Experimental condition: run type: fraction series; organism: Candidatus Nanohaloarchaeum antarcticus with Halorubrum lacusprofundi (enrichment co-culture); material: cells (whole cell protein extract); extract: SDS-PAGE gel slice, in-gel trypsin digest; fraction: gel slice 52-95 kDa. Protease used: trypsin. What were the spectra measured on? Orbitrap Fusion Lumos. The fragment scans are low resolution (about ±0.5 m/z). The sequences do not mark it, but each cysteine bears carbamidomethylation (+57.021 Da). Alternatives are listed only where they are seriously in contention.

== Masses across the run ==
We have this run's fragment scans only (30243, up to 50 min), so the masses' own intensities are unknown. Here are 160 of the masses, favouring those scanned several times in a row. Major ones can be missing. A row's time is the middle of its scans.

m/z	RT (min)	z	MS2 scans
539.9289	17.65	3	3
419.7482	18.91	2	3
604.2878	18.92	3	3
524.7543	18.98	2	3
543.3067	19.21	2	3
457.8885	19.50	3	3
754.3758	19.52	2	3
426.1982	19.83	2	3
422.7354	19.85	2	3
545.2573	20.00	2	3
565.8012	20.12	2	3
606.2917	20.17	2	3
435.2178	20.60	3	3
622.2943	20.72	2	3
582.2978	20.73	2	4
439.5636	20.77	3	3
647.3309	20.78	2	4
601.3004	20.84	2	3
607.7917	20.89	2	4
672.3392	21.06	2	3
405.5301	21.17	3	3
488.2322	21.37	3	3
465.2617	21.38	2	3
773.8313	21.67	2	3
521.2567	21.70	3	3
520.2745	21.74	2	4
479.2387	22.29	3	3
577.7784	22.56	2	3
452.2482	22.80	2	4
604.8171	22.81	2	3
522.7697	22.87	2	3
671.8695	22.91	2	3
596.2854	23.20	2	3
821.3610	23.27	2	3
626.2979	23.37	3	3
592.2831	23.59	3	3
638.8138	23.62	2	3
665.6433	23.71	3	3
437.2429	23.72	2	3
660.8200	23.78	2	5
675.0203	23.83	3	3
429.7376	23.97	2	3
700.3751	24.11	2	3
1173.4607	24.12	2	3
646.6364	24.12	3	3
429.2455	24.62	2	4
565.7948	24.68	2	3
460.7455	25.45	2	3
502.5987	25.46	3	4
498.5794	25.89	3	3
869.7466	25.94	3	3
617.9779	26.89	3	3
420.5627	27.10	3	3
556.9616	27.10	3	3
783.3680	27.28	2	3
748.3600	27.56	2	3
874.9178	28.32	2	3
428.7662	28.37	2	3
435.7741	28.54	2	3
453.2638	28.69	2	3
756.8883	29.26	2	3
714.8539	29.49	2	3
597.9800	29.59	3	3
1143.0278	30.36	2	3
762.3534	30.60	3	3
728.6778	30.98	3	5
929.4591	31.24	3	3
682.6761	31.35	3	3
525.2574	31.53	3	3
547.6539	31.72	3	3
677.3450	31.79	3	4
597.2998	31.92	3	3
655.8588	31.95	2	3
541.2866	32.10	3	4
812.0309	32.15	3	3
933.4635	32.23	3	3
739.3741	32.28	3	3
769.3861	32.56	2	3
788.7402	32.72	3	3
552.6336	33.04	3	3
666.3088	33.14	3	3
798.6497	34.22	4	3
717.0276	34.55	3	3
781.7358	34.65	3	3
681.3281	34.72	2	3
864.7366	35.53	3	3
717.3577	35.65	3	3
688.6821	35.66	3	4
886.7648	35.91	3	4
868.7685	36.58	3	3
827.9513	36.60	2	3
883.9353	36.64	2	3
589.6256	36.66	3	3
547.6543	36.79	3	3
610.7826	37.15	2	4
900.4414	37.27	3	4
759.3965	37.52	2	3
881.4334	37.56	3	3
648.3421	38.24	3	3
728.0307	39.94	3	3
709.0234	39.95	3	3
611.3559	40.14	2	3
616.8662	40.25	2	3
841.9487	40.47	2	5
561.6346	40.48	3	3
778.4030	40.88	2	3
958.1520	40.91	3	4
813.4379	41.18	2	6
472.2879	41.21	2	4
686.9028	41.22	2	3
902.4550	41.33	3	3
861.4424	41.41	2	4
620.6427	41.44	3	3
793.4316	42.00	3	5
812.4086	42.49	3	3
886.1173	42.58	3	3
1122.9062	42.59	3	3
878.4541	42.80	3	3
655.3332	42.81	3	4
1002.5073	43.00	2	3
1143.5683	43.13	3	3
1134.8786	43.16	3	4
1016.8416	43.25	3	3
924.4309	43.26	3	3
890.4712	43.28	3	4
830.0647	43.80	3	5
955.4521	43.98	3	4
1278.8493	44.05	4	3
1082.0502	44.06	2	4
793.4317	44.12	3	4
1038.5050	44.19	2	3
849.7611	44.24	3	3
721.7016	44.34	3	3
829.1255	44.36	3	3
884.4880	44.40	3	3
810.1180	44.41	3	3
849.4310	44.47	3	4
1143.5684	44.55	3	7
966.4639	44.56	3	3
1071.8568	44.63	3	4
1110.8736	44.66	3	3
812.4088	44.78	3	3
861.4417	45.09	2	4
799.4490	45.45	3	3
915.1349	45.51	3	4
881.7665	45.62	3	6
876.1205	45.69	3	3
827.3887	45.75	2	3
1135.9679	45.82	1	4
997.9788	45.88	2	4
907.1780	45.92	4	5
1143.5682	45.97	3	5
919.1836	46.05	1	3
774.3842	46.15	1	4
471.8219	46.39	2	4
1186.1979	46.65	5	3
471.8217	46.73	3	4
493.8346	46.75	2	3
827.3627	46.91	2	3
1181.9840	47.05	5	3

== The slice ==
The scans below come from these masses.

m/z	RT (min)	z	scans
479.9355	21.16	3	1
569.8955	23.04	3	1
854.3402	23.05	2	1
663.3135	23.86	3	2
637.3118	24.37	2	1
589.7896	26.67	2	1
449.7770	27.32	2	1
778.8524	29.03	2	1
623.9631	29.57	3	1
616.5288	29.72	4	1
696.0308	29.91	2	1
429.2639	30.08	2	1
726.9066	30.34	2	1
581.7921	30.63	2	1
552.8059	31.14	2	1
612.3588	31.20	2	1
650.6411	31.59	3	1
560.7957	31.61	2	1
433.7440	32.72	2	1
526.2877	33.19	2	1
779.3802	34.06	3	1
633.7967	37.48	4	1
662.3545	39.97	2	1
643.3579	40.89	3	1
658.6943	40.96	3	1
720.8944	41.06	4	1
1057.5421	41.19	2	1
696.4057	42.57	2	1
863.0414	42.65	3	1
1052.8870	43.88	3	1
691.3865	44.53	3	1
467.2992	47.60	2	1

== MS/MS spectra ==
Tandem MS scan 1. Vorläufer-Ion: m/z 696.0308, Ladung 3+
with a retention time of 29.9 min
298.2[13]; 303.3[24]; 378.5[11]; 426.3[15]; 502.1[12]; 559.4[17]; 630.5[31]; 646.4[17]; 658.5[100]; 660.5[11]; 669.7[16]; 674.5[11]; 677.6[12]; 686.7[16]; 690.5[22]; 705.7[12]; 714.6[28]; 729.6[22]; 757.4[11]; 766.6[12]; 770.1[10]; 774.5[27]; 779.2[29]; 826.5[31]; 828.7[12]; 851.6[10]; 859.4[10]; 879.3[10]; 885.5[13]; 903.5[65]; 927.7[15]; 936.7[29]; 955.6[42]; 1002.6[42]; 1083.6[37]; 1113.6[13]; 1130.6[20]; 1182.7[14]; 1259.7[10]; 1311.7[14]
Ranking:
1. RMTIGVPAEQVEQEVDKR isolated at M+1 - 0.99
Peak identities:
303.3 y2
378.5 b7^2
559.4 b5
630.5 y10^2
646.4 y5
658.5 b6
705.7 y12-H2O^2
714.6 y12^2
757.4 y6-NH3
774.5 y6
826.5 b8
885.5 y7-H2O
903.5 y7
955.6 b9
1002.6 y8
1083.6 b10
1113.6 y9-NH3
1130.6 y9
1182.7 b11
1259.7 y10
1311.7 b12

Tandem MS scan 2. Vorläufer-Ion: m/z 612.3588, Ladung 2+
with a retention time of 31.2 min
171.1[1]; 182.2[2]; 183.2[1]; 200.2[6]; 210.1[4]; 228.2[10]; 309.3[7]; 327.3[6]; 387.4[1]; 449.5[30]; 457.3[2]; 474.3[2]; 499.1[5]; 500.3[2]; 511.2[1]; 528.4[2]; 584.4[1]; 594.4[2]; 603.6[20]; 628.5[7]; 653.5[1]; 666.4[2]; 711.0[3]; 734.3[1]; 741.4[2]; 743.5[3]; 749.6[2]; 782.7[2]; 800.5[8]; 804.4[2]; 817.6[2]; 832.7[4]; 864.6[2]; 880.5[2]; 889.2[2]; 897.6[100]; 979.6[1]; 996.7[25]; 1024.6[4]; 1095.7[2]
Ranking:
1. QVVPGDQLVIR - 0.99
Peak identities:
200.2 a2
210.1 b2-H2O
228.2 b2
309.3 b3-H2O
327.3 b3
387.4 y3
449.5 y8^2
499.1 y9^2
603.6 precursor-H2O^2
628.5 y5
743.5 y6
800.5 y7
880.5 y8-NH3
897.6 y8
996.7 y9

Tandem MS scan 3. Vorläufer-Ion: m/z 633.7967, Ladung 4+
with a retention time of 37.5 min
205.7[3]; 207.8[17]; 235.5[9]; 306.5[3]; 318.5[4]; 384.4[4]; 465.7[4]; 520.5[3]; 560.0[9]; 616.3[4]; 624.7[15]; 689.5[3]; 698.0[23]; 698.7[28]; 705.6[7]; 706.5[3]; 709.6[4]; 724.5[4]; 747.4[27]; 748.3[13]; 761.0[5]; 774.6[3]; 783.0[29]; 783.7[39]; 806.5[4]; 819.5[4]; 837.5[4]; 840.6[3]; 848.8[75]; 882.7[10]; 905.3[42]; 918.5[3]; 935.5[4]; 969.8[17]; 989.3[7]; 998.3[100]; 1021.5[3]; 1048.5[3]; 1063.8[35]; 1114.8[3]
Ranking:
1. AYATMGEIMAVFEAEHGTYRER - 0.99
Peak identities:
465.7 y11^3
560.0 y9^2 or y14-H2O^3
624.7 y10^2
698.0 y11^2
698.7 b13-H2O^2
747.4 y12^2
783.0 y13^2
819.5 b8-H2O
837.5 b8
848.8 y14^2
905.3 y15^2 or b17^2
918.5 y7
969.8 y16^2
998.3 y17^2
1021.5 b10-H2O
1063.8 y18^2

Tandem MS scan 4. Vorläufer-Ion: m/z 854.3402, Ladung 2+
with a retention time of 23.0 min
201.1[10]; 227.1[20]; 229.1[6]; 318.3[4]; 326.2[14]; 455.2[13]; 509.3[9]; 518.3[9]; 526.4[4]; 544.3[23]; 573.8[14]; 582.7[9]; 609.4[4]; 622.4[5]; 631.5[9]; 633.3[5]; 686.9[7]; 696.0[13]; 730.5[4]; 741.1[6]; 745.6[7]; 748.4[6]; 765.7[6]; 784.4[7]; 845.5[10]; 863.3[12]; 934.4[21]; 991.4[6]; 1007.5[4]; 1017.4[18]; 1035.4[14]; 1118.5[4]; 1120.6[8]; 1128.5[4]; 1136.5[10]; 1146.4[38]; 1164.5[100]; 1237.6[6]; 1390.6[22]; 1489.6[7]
Ranking:
1. GDHEHGDDATEPEVEA - 0.99
Peak identities:
201.1 y2-H2O
318.3 y3
509.3 b10-H2O^2
518.3 b10^2
526.4 y5-H2O
544.3 y5
573.8 b11-H2O^2
582.7 b11^2
631.5 b12^2
633.3 b6
696.0 b13^2
748.4 b7
863.3 b8
934.4 b9
1007.5 a10
1017.4 b10-H2O
1035.4 b10
1136.5 a11
1146.4 b11-H2O
1164.5 b11
1390.6 b13
1489.6 b14

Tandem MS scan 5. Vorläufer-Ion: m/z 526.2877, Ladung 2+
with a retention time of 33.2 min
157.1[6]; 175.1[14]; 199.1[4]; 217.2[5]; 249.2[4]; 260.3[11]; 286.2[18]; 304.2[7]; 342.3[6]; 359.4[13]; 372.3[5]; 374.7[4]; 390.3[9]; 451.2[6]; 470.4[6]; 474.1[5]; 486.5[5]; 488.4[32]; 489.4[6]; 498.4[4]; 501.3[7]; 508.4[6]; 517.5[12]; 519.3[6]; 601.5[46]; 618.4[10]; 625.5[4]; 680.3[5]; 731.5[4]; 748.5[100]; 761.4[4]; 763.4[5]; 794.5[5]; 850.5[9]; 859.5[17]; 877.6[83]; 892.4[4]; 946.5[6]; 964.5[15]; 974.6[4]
Ranking:
1. SSEFIEVLK - 0.99
Peak identities:
157.1 b2-H2O
175.1 b2
260.3 y2
286.2 b3-H2O
304.2 b3
342.3 y3-NH3
359.4 y3
451.2 b4
470.4 y4-H2O
488.4 y4
489.4 y4 13C
517.5 precursor-H2O^2
601.5 y5
731.5 y6-NH3
748.5 y6
859.5 y7-H2O
877.6 y7
946.5 y8-H2O
964.5 y8

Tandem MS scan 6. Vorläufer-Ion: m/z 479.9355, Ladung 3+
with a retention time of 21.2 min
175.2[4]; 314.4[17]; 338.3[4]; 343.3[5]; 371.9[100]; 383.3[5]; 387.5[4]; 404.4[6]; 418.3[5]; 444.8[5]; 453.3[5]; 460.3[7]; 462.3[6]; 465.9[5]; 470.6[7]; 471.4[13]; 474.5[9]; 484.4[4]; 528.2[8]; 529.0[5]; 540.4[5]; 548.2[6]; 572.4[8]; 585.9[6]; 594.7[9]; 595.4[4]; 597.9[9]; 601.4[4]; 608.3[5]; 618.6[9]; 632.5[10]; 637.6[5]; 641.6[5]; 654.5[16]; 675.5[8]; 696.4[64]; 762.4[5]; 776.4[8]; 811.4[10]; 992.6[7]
Ranking:
1. ILRPTDDRQPAR - 0.95
Peak identities:
175.2 y1
314.4 y5^2 or y8-H2O^3
343.3 y3
371.9 y6^2
383.3 b3
453.3 y4-H2O
462.3 b4-H2O
471.4 y4
484.4 b8^2
528.2 y9^2
548.2 b9^2
632.5 b11^2
696.4 b6
811.4 b7

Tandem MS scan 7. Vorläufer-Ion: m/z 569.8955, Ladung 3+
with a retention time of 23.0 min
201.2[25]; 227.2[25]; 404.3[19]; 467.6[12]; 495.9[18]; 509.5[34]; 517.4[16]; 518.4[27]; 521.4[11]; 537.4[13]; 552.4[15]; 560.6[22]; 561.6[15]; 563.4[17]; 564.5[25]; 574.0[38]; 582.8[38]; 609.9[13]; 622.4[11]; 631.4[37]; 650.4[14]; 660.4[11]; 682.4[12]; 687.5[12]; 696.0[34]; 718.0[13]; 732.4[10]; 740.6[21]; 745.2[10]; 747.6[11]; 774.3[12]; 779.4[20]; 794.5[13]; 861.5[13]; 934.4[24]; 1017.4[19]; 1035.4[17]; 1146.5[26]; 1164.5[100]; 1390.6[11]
The same neutral mass as scan 4, in a different charge state and at about the same time. Recurring here: scan 4's b9, b10, b10^2, b11, b11^2, b12^2, b13 and b13^2.
Ranking:
1. GDHEHGDDATEPEVEA - 0.90
Peak identities:
201.2 y2-H2O
467.6 b9^2
509.5 b10-H2O^2
518.4 b10^2
574.0 b11-H2O^2
582.8 b11^2
622.4 b12-H2O^2
631.4 b12^2
696.0 b13^2
745.2 b14^2
774.3 y7
934.4 b9
1017.4 b10-H2O
1035.4 b10
1146.5 b11-H2O
1164.5 b11
1390.6 b13

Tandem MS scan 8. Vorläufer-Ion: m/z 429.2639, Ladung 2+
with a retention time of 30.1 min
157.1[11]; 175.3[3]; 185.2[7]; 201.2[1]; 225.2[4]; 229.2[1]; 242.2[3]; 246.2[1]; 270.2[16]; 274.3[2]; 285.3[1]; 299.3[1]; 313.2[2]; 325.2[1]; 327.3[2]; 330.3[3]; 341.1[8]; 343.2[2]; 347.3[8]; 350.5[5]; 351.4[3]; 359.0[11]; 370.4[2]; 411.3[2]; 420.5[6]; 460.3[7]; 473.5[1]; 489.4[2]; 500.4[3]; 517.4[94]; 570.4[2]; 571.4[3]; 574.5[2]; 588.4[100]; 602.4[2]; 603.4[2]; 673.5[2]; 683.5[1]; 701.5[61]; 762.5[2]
Ranking:
1. GVLAGLTAR - 0.99
Peak identities:
157.1 b2
175.3 y1
242.2 a3
246.2 y2
270.2 b3
313.2 a4
330.3 y3-NH3
341.1 b4
347.3 y3
420.5 precursor-H2O^2
460.3 y4
500.4 y5-NH3
517.4 y5
571.4 y6-NH3
588.4 y6
701.5 y7

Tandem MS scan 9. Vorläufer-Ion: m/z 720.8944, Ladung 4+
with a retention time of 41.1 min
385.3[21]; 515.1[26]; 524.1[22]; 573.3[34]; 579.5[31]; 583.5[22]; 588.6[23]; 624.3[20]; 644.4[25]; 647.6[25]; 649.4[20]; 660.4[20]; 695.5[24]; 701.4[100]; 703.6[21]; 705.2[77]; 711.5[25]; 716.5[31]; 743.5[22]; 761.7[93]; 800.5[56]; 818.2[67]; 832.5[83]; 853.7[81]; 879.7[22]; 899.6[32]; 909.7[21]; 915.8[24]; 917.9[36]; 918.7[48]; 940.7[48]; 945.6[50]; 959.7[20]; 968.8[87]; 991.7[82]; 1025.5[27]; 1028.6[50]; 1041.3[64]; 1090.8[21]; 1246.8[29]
Ranking:
1. VRGIYATALTEALLDAGHEVVGASTPIR - 0.99
Peak identities:
385.3 y3
515.1 y10^2 or b10-H2O^2
524.1 b10^2
573.3 y5
583.5 y11^2
588.6 b11^2
644.4 y6
647.6 y13^2
660.4 b6
701.4 y7
705.2 y14^2
716.5 precursor-H2O^4
743.5 b7-H2O
761.7 y15^2
800.5 y8
818.2 y16^2
832.5 b8
853.7 y17^2
899.6 y9
917.9 y18^2
945.6 b9
959.7 y19-H2O^2
968.8 y19^2
991.7 b19^2
1025.5 y20^2
1028.6 y10
1041.3 b20^2
1090.8 b21^2
1246.8 b12

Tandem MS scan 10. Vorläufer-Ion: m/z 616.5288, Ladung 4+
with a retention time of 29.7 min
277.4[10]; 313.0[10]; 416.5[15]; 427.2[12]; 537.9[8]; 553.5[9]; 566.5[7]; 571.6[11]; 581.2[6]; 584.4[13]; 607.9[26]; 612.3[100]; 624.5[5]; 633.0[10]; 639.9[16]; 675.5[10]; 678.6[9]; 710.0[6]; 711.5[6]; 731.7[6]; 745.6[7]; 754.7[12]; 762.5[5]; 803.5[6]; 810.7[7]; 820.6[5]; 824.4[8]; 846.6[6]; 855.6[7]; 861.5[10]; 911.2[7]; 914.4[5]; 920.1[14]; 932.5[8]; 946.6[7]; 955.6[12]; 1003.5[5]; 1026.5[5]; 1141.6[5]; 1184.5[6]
Ranking:
1. EADNHFEAQAAHDAMAEAHGALR isolated at M+1 - 0.99
Peak identities:
277.4 y5^2
313.0 y6^2
416.5 y4
427.2 y12^3
553.5 y5
571.6 y11^2
624.5 y6
633.0 y18^3
639.9 y12^2
675.5 y13^2
678.6 y19^3
710.0 b13-H2O^2
745.6 b14-H2O^2
754.7 b14^2
810.7 y16^2
824.4 y8
846.6 b16-H2O^2
855.6 b16^2
911.2 b17-H2O^2
914.4 b8
920.1 b17^2
946.6 b18-H2O^2
955.6 y9 or b18^2
1026.5 y10
1141.6 y11
1184.5 b11

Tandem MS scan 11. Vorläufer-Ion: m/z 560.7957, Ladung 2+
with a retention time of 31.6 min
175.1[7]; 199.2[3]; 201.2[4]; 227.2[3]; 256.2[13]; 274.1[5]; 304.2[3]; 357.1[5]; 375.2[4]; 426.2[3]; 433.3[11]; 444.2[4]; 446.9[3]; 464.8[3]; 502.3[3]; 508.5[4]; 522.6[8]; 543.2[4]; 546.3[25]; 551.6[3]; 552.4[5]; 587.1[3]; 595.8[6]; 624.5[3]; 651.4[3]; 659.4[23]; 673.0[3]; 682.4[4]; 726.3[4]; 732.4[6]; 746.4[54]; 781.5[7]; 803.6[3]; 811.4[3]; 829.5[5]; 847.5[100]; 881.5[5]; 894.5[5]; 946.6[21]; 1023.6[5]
Ranking:
1. SSVTSLLEER - 0.99
Peak identities:
256.2 b3-H2O
274.1 b3
304.2 y2
357.1 b4-H2O
375.2 b4
433.3 y3
444.2 b5-H2O
546.3 y4
659.4 y5
746.4 y6
829.5 y7-H2O
847.5 y7
946.6 y8

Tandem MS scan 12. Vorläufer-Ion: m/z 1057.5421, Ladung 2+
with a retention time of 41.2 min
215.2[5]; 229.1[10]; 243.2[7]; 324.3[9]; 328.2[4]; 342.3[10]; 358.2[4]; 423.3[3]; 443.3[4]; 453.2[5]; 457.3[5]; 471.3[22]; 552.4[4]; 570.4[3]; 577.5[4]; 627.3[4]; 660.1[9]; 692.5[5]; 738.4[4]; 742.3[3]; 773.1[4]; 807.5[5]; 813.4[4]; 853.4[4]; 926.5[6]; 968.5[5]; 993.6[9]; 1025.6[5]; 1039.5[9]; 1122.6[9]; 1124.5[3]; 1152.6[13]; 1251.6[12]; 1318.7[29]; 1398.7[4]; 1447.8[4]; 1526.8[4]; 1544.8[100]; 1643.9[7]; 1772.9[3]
Ranking:
1. EIVEVPEPVEWDDALVFK - 0.99
Peak identities:
215.2 a2
243.2 b2
324.3 b3-H2O
342.3 b3
443.3 a4
453.2 b4-H2O
471.3 b4
552.4 b5-H2O
570.4 b5
577.5 y5
660.1 y11^2
692.5 y6
773.1 y13^2
807.5 y7
993.6 y8
1122.6 y9
1318.7 y11
1447.8 y12
1526.8 y13-H2O
1544.8 y13
1643.9 y14
1772.9 y15

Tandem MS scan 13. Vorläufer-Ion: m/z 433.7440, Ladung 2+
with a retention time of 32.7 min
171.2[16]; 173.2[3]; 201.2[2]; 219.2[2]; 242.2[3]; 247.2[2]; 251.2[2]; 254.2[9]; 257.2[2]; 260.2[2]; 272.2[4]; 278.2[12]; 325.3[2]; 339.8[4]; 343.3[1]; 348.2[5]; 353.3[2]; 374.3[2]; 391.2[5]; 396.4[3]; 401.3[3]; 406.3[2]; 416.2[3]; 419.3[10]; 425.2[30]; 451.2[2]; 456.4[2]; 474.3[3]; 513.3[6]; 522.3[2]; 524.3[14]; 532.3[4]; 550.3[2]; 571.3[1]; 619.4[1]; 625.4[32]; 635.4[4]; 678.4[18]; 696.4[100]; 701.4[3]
Ranking:
1. GLATVFMK - 0.99
Peak identities:
171.2 b2
242.2 b3
278.2 y2
325.3 b4-H2O
524.3 y4
625.4 y5
678.4 y6-H2O
696.4 y6

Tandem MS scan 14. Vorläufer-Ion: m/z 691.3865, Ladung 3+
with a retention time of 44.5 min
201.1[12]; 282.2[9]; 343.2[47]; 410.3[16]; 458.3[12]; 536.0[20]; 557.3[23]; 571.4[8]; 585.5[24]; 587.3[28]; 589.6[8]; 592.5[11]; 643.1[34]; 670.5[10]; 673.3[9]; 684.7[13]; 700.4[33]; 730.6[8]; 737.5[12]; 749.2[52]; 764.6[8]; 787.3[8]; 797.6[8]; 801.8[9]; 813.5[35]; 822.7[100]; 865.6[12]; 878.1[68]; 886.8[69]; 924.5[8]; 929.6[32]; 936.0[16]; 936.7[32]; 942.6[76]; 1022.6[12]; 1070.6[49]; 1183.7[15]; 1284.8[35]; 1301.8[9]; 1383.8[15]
Ranking:
1. EAVQFLVTIKELLEDPAR isolated at M+1 - 0.99
Peak identities:
201.1 b2
282.2 b3-H2O
343.2 y3
410.3 b4-H2O
458.3 y4
536.0 y9^2
557.3 b5-H2O
587.3 y5
592.5 y10^2
643.1 y11^2
700.4 y6
749.2 y13^2
787.3 b7
813.5 y7
822.7 y14^2
886.8 y15^2
924.5 y8-H2O
936.0 y16^2
942.6 y8
1070.6 y9
1183.7 y10
1284.8 y11
1383.8 y12

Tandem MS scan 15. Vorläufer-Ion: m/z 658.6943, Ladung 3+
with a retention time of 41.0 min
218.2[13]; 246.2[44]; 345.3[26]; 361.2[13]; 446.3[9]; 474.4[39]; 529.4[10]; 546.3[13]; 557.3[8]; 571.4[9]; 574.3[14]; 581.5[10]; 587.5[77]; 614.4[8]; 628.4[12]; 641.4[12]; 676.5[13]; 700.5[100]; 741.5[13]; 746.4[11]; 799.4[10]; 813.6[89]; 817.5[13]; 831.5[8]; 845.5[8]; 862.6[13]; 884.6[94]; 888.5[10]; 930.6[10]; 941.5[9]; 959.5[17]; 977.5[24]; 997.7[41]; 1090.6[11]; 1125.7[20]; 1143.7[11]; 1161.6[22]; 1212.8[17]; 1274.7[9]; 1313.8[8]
Ranking:
1. NMVTGASTSQLAIILIDAR - 0.99
Peak identities:
218.2 a2
246.2 y2
345.3 b3
361.2 y3
446.3 b4
474.4 y4
557.3 b6-NH3
574.3 b6
581.5 b12^2
587.5 y5
700.5 y6
813.6 y7
831.5 b9-H2O
884.6 y8
930.6 y18^2
959.5 b10-H2O
977.5 b10
997.7 y9
1090.6 b11
1125.7 y10
1143.7 b12-H2O
1161.6 b12
1212.8 y11
1274.7 b13
1313.8 y12

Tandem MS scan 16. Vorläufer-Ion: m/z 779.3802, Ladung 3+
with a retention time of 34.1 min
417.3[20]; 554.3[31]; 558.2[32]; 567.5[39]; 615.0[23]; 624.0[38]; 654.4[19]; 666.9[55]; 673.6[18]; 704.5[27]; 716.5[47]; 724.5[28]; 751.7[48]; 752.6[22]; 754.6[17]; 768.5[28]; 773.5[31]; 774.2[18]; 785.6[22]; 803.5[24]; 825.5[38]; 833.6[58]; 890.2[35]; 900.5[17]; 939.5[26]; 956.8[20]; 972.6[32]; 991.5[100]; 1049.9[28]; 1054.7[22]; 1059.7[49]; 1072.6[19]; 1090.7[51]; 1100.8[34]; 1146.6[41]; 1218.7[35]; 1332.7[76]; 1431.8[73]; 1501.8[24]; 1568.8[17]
Ranking:
1. TDVNQLYAVGESSFTGLHGANR - 0.99
Peak identities:
417.3 y4
554.3 y5
558.2 b5
654.4 b6-NH3
666.9 y13^2
716.5 y14^2
724.5 y7
751.7 y15^2
773.5 precursor-H2O^3
825.5 y8
833.6 y16^2
890.2 y17^2
972.6 y9
1059.7 y10
1072.6 b21-H2O^2
1146.6 y11
1332.7 y13
1431.8 y14

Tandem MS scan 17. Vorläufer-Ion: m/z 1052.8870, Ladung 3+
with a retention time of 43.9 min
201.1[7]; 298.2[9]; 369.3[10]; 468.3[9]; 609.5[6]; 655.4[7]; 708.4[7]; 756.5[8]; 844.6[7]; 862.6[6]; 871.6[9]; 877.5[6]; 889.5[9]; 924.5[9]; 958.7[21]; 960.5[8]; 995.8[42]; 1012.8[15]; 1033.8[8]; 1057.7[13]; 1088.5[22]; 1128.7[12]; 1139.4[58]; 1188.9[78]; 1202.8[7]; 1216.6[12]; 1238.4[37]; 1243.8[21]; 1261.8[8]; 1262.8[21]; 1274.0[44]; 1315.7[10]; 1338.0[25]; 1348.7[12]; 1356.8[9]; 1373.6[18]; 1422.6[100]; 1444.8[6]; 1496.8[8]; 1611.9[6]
Ranking:
1. EALPAEAVVTADAGGFRLWTLVSFPAAGPSR - 0.90
Peak identities:
201.1 b2
655.4 y7
862.6 b9-H2O
889.5 y9
960.5 y18^2
995.8 y19^2
1088.5 y21^2
1139.4 y22^2
1188.9 y23^2
1202.8 y12
1238.4 y24^2 or b13
1274.0 y25^2
1338.0 y26^2
1373.6 y27^2
1422.6 y28^2

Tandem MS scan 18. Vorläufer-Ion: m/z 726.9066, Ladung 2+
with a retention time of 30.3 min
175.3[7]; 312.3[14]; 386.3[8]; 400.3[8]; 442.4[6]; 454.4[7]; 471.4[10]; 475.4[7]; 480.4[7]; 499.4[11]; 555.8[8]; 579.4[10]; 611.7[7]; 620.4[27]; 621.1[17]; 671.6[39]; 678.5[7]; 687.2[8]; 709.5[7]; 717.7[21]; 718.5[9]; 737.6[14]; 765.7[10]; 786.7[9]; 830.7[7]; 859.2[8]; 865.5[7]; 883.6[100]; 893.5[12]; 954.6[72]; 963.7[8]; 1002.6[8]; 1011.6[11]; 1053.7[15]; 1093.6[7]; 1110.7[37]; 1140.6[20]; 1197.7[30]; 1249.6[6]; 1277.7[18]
Ranking:
1. AALSGVAPDPVAVSAK - 0.99
Peak identities:
386.3 y4-H2O
400.3 b5
442.4 y9^2
471.4 a6
475.4 y5
499.4 b6
555.8 y12^2
671.6 y7
717.7 precursor-H2O^2
786.7 y8
865.5 y9-H2O
883.6 y9
954.6 y10
1053.7 y11
1093.6 y12-NH3
1110.7 y12
1197.7 y13

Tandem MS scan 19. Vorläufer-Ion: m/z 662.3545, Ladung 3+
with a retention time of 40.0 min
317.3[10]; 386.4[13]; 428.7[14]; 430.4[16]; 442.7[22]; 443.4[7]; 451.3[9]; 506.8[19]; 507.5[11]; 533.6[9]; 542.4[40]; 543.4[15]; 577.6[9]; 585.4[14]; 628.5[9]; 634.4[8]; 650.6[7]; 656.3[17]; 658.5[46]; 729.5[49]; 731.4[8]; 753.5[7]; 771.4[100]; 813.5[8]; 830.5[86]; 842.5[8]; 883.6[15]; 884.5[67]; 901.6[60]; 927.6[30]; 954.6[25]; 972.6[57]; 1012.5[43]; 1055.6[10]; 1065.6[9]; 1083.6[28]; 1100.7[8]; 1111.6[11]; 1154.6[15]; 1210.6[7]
Ranking:
1. ADRLEADLQAATADLLAAR isolated at M+1 - 0.99
Peak identities:
317.3 y3
386.4 b7^2
430.4 y4
451.3 y9^2
506.8 b9^2
533.6 b10-H2O^2
542.4 b10^2
543.4 y5
585.4 b5
628.5 b12^2
658.5 y6
729.5 y7
753.5 b7-H2O
771.4 b7
813.5 y8-NH3
830.5 y8
883.6 y9-H2O
884.5 b8
901.6 y9
954.6 y10-H2O
972.6 y10
1012.5 b9
1065.6 b10-H2O
1083.6 b10
1100.7 y11
1154.6 b11

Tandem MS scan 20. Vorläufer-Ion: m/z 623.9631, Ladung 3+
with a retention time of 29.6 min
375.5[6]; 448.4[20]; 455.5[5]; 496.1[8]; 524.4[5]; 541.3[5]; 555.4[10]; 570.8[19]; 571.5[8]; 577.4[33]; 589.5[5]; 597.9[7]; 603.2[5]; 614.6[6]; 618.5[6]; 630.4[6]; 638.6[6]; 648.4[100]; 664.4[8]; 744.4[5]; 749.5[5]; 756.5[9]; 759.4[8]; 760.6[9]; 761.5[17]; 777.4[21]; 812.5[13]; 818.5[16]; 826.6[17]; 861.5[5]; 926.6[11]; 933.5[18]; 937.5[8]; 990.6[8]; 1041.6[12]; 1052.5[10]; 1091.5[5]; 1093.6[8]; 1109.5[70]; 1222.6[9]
Ranking:
1. GIGHPDSICDGIAESVSR - 0.90
Peak identities:
448.4 y4
555.4 b11^2
577.4 y5 or b6
630.4 y6-H2O
648.4 y6
664.4 b7
749.5 a8
759.4 b8-H2O
761.5 y7
777.4 b8
818.5 y8
933.5 y9
937.5 b9
1052.5 b10
1091.5 b11-H2O
1093.6 y10
1109.5 b11
1222.6 b12

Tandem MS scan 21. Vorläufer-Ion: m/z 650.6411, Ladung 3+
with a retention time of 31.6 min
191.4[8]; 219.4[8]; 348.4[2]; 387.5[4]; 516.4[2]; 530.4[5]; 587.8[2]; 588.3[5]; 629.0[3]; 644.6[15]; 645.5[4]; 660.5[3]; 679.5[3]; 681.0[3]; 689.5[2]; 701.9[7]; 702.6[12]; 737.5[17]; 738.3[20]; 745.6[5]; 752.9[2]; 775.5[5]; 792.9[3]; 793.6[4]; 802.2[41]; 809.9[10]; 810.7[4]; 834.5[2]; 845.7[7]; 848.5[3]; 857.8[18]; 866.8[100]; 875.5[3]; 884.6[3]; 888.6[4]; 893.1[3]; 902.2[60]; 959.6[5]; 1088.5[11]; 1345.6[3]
Ranking:
1. FAEEADIDREEEEVRI - 0.99
Peak identities:
191.4 a2
219.4 b2
348.4 b3
387.5 y3
516.4 y4
644.6 y10^2 or b11-H2O^2
701.9 y11^2
737.5 y12^2
802.2 y13^2
857.8 y14-H2O^2
866.8 y14^2
893.1 y15-H2O^2
902.2 y15^2

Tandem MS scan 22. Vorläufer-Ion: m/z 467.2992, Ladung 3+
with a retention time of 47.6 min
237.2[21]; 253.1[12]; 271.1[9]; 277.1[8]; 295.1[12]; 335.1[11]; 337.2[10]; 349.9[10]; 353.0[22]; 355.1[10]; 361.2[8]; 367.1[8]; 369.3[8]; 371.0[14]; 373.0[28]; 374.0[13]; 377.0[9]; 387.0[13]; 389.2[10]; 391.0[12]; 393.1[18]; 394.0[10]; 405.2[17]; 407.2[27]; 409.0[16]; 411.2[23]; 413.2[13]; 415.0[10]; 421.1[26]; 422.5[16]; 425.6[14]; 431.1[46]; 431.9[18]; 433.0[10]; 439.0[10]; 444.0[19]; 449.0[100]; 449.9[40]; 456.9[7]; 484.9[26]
Ranking: unassigned

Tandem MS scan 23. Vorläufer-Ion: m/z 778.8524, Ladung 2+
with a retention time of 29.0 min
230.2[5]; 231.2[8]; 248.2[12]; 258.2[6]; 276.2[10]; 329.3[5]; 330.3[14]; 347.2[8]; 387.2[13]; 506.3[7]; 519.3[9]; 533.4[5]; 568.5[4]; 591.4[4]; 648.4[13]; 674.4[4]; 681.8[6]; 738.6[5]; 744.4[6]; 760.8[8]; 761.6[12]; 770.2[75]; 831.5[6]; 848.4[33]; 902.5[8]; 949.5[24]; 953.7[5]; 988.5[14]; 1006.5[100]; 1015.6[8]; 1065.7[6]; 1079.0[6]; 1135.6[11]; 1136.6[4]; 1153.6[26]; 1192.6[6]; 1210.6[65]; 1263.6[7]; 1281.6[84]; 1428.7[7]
Ranking:
1. QFAGFGTAEETNER - 0.99
Peak identities:
248.2 a2
258.2 b2-H2O
276.2 b2
329.3 b3-H2O
330.3 b3-NH3
347.2 b3
387.2 b4-NH3
519.3 y4
533.4 b5-H2O
591.4 b6-NH3
648.4 y5
770.2 precursor-H2O^2
831.5 y7-NH3
848.4 y7
949.5 y8
988.5 y9-H2O
1006.5 y9
1135.6 y10-H2O
1153.6 y10
1192.6 y11-H2O
1210.6 y11
1263.6 y12-H2O
1281.6 y12
1428.7 y13

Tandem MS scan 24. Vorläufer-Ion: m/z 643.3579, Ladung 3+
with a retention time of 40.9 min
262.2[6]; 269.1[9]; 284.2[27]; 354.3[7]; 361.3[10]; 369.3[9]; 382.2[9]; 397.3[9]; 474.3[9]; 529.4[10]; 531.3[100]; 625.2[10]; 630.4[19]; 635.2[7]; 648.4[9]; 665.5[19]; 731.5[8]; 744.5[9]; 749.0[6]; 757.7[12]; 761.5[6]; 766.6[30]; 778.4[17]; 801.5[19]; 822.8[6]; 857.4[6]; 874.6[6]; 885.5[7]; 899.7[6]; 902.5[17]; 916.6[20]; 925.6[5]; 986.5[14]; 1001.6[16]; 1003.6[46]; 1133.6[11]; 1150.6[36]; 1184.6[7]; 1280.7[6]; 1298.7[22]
Ranking:
1. LGILPGNIFSDGNVGLVSR - 0.99
Peak identities:
262.2 y2
284.2 b3
361.3 y3
369.3 a4
397.3 b4
474.3 y4
531.3 y5
630.4 y6
648.4 b7-NH3
665.5 b7
744.5 y7
761.5 b8-NH3
766.6 y15^2
778.4 b8
801.5 y8
916.6 y9
925.6 b9
986.5 y10-NH3
1003.6 y10
1133.6 y11-NH3
1150.6 y11
1184.6 b12
1280.7 b13-H2O
1298.7 b13

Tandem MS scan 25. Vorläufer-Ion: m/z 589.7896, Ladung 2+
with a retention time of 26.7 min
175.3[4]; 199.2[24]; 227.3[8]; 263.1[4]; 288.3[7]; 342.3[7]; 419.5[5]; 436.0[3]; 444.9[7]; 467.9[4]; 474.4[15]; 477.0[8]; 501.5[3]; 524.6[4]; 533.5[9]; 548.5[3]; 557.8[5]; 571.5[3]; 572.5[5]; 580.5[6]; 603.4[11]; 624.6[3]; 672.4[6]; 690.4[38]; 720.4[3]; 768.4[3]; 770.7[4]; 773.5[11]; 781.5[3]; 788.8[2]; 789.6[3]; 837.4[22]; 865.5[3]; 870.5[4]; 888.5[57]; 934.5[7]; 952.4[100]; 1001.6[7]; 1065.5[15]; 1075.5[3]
Ranking:
1. LLDM(+15.99)SEGEIR - 0.99
Peak identities:
175.3 y1
199.2 a2
227.3 b2
288.3 y2
342.3 b3
419.5 y7^2
474.4 y4
477.0 y8^2
533.5 y9^2
603.4 y5
672.4 y6-H2O
690.4 y6
837.4 y7
934.5 y8-H2O
952.4 y8
1065.5 y9

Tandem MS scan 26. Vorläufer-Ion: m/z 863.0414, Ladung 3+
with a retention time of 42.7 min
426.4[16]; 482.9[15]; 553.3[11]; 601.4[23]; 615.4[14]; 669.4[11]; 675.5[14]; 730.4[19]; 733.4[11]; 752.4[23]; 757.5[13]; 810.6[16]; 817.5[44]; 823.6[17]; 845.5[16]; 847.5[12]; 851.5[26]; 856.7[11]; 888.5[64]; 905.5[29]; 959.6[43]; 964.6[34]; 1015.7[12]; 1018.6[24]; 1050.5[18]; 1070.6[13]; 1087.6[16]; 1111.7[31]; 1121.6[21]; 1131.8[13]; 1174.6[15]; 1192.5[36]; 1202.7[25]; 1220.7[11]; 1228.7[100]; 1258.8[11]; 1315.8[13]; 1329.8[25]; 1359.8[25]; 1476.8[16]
Ranking: not identified

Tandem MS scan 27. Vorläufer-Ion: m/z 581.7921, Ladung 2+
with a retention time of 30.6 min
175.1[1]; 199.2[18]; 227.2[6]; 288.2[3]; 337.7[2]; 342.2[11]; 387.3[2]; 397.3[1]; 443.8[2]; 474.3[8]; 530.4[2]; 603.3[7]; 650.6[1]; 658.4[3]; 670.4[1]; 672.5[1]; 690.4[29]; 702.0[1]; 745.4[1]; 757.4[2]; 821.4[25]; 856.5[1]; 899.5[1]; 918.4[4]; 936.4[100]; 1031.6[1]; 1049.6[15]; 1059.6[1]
Compared with scan 25, the neutral mass is about 15.99 Da lighter. The peaks in common include that scan's b2, b3, y1, y2, y4, y5 and y6. Shifted by that mass: that scan's y7 to 821.4, y8 to 936.4, y9 to 1049.6.
Ranking:
1. LLDMSEGEIR - 0.99
Peak identities:
175.1 y1
199.2 a2
227.2 b2
288.2 y2
342.2 b3
474.3 y4
603.3 y5
690.4 y6
821.4 y7
918.4 y8-H2O
936.4 y8
1049.6 y9

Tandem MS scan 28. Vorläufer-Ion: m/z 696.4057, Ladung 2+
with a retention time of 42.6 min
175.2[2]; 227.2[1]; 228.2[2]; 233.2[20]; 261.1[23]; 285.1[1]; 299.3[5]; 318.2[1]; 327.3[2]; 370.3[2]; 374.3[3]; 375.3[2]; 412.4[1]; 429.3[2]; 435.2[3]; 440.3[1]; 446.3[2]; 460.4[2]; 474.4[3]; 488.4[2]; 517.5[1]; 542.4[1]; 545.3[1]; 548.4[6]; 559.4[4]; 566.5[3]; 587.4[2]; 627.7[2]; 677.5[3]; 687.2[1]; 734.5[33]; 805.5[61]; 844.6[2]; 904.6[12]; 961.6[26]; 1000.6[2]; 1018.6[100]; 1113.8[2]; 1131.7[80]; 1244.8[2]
Ranking:
1. FLLGGVAGELFLR - 0.99
Peak identities:
175.2 y1
233.2 a2
261.1 b2
374.3 b3
435.2 y3
548.4 y4
559.4 a6
566.5 y11^2
587.4 b6
677.5 y5
734.5 y6
805.5 y7
904.6 y8
961.6 y9
1000.6 y10-H2O
1018.6 y10
1131.7 y11
1244.8 y12

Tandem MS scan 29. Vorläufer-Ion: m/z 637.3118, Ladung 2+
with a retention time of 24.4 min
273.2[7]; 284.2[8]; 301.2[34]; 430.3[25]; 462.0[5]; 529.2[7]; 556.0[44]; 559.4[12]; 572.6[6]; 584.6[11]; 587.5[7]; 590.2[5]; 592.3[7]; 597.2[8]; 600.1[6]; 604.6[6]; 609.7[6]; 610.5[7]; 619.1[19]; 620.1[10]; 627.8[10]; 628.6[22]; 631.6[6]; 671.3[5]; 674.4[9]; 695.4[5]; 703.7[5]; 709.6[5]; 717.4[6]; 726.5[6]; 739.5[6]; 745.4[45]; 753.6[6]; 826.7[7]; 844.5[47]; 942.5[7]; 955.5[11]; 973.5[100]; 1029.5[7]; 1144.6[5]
Ranking:
1. YHEVADEALAR - 0.99
Peak identities:
273.2 a2
301.2 b2
430.3 b3 or y4
529.2 b4
556.0 y10^2
559.4 y5
628.6 precursor-H2O^2
674.4 y6
745.4 y7
844.5 y8
955.5 y9-H2O
973.5 y9

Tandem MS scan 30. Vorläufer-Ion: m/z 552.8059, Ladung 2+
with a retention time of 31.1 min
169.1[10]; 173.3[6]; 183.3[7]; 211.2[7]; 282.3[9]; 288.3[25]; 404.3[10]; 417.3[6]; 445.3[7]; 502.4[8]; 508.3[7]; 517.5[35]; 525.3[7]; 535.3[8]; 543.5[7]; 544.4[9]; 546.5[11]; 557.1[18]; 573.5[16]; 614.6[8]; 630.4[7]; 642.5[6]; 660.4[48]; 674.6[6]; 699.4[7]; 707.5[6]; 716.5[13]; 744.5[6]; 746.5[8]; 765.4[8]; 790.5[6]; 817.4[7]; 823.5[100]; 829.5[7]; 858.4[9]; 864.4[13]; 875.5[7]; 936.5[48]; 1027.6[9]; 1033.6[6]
Ranking:
1. APIYSAVDLR - 0.99
Peak identities:
169.1 b2
282.3 b3
288.3 y2
417.3 a4
445.3 b4
502.4 y4
508.3 y9-H2O^2
517.5 y9^2
573.5 y5
642.5 y6-H2O
660.4 y6
817.4 b8
823.5 y7
936.5 y8
1033.6 y9

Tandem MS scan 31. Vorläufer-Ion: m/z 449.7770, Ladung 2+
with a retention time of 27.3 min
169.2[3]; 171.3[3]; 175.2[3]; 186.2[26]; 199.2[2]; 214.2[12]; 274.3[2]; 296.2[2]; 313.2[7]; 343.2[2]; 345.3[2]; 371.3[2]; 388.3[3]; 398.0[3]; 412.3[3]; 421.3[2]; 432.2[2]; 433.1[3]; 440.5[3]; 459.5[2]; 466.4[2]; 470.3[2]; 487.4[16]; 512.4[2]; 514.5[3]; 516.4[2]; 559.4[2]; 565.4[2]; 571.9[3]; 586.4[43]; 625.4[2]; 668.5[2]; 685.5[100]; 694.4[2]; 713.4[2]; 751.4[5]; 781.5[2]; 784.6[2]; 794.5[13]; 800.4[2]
Ranking:
1. NVVVVNVR - 0.99
Peak identities:
175.2 y1
186.2 a2
214.2 b2
274.3 y2
296.2 b3-NH3
313.2 b3
371.3 y3-NH3
388.3 y3
412.3 b4
487.4 y4
586.4 y5
625.4 b6
685.5 y6

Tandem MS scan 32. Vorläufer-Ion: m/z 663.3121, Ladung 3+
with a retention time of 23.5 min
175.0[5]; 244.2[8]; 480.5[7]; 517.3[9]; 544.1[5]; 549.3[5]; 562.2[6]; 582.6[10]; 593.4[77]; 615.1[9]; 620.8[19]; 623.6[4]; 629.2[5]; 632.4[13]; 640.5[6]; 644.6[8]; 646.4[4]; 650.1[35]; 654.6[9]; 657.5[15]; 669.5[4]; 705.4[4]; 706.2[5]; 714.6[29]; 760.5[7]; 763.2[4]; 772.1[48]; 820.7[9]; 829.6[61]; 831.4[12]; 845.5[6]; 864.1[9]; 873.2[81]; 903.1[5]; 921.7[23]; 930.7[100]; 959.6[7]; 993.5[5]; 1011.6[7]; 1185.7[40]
Ranking:
1. GADSDDELPEKAKDNVER - 0.99
Peak identities:
175.0 y1
244.2 b3
480.5 y8^2
517.3 y4
582.6 y15^3
593.4 y10^2
615.1 b12^2
620.8 y16^3
632.4 y5
644.6 y17^3
650.1 y11^2
657.5 precursor-H2O^3
705.4 y12-H2O^2
714.6 y12^2
760.5 y6
763.2 y13-H2O^2
772.1 y13^2
820.7 y14-H2O^2
829.6 y14^2
831.4 y7
864.1 y15-H2O^2
873.2 y15^2
921.7 y16-H2O^2
930.7 y16^2
959.6 y8
1185.7 y10

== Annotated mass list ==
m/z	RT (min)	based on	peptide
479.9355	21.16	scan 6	ILRPTDDRQPAR
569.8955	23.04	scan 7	GDHEHGDDATEPEVEA
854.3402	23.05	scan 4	GDHEHGDDATEPEVEA
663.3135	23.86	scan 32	GADSDDELPEKAKDNVER
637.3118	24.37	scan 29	YHEVADEALAR
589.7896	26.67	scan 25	LLDM(+15.99)SEGEIR
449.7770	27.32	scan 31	NVVVVNVR
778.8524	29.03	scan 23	QFAGFGTAEETNER
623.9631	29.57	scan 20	GIGHPDSICDGIAESVSR
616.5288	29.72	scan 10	EADNHFEAQAAHDAMAEAHGALR isolated at M+1
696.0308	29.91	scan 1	RMTIGVPAEQVEQEVDKR isolated at M+1
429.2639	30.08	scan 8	GVLAGLTAR
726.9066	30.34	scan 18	AALSGVAPDPVAVSAK
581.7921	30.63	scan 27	LLDMSEGEIR
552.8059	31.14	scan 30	APIYSAVDLR
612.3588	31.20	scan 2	QVVPGDQLVIR
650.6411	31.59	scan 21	FAEEADIDREEEEVRI
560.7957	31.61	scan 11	SSVTSLLEER
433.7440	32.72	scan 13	GLATVFMK
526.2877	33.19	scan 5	SSEFIEVLK
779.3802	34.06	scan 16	TDVNQLYAVGESSFTGLHGANR
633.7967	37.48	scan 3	AYATMGEIMAVFEAEHGTYRER
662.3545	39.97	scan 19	ADRLEADLQAATADLLAAR isolated at M+1
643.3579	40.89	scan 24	LGILPGNIFSDGNVGLVSR
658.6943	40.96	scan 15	NMVTGASTSQLAIILIDAR
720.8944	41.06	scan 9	VRGIYATALTEALLDAGHEVVGASTPIR
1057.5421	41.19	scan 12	EIVEVPEPVEWDDALVFK
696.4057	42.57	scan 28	FLLGGVAGELFLR
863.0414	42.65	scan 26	unassigned
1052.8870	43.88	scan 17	EALPAEAVVTADAGGFRLWTLVSFPAAGPSR
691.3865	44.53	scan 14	EAVQFLVTIKELLEDPAR isolated at M+1
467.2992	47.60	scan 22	unassigned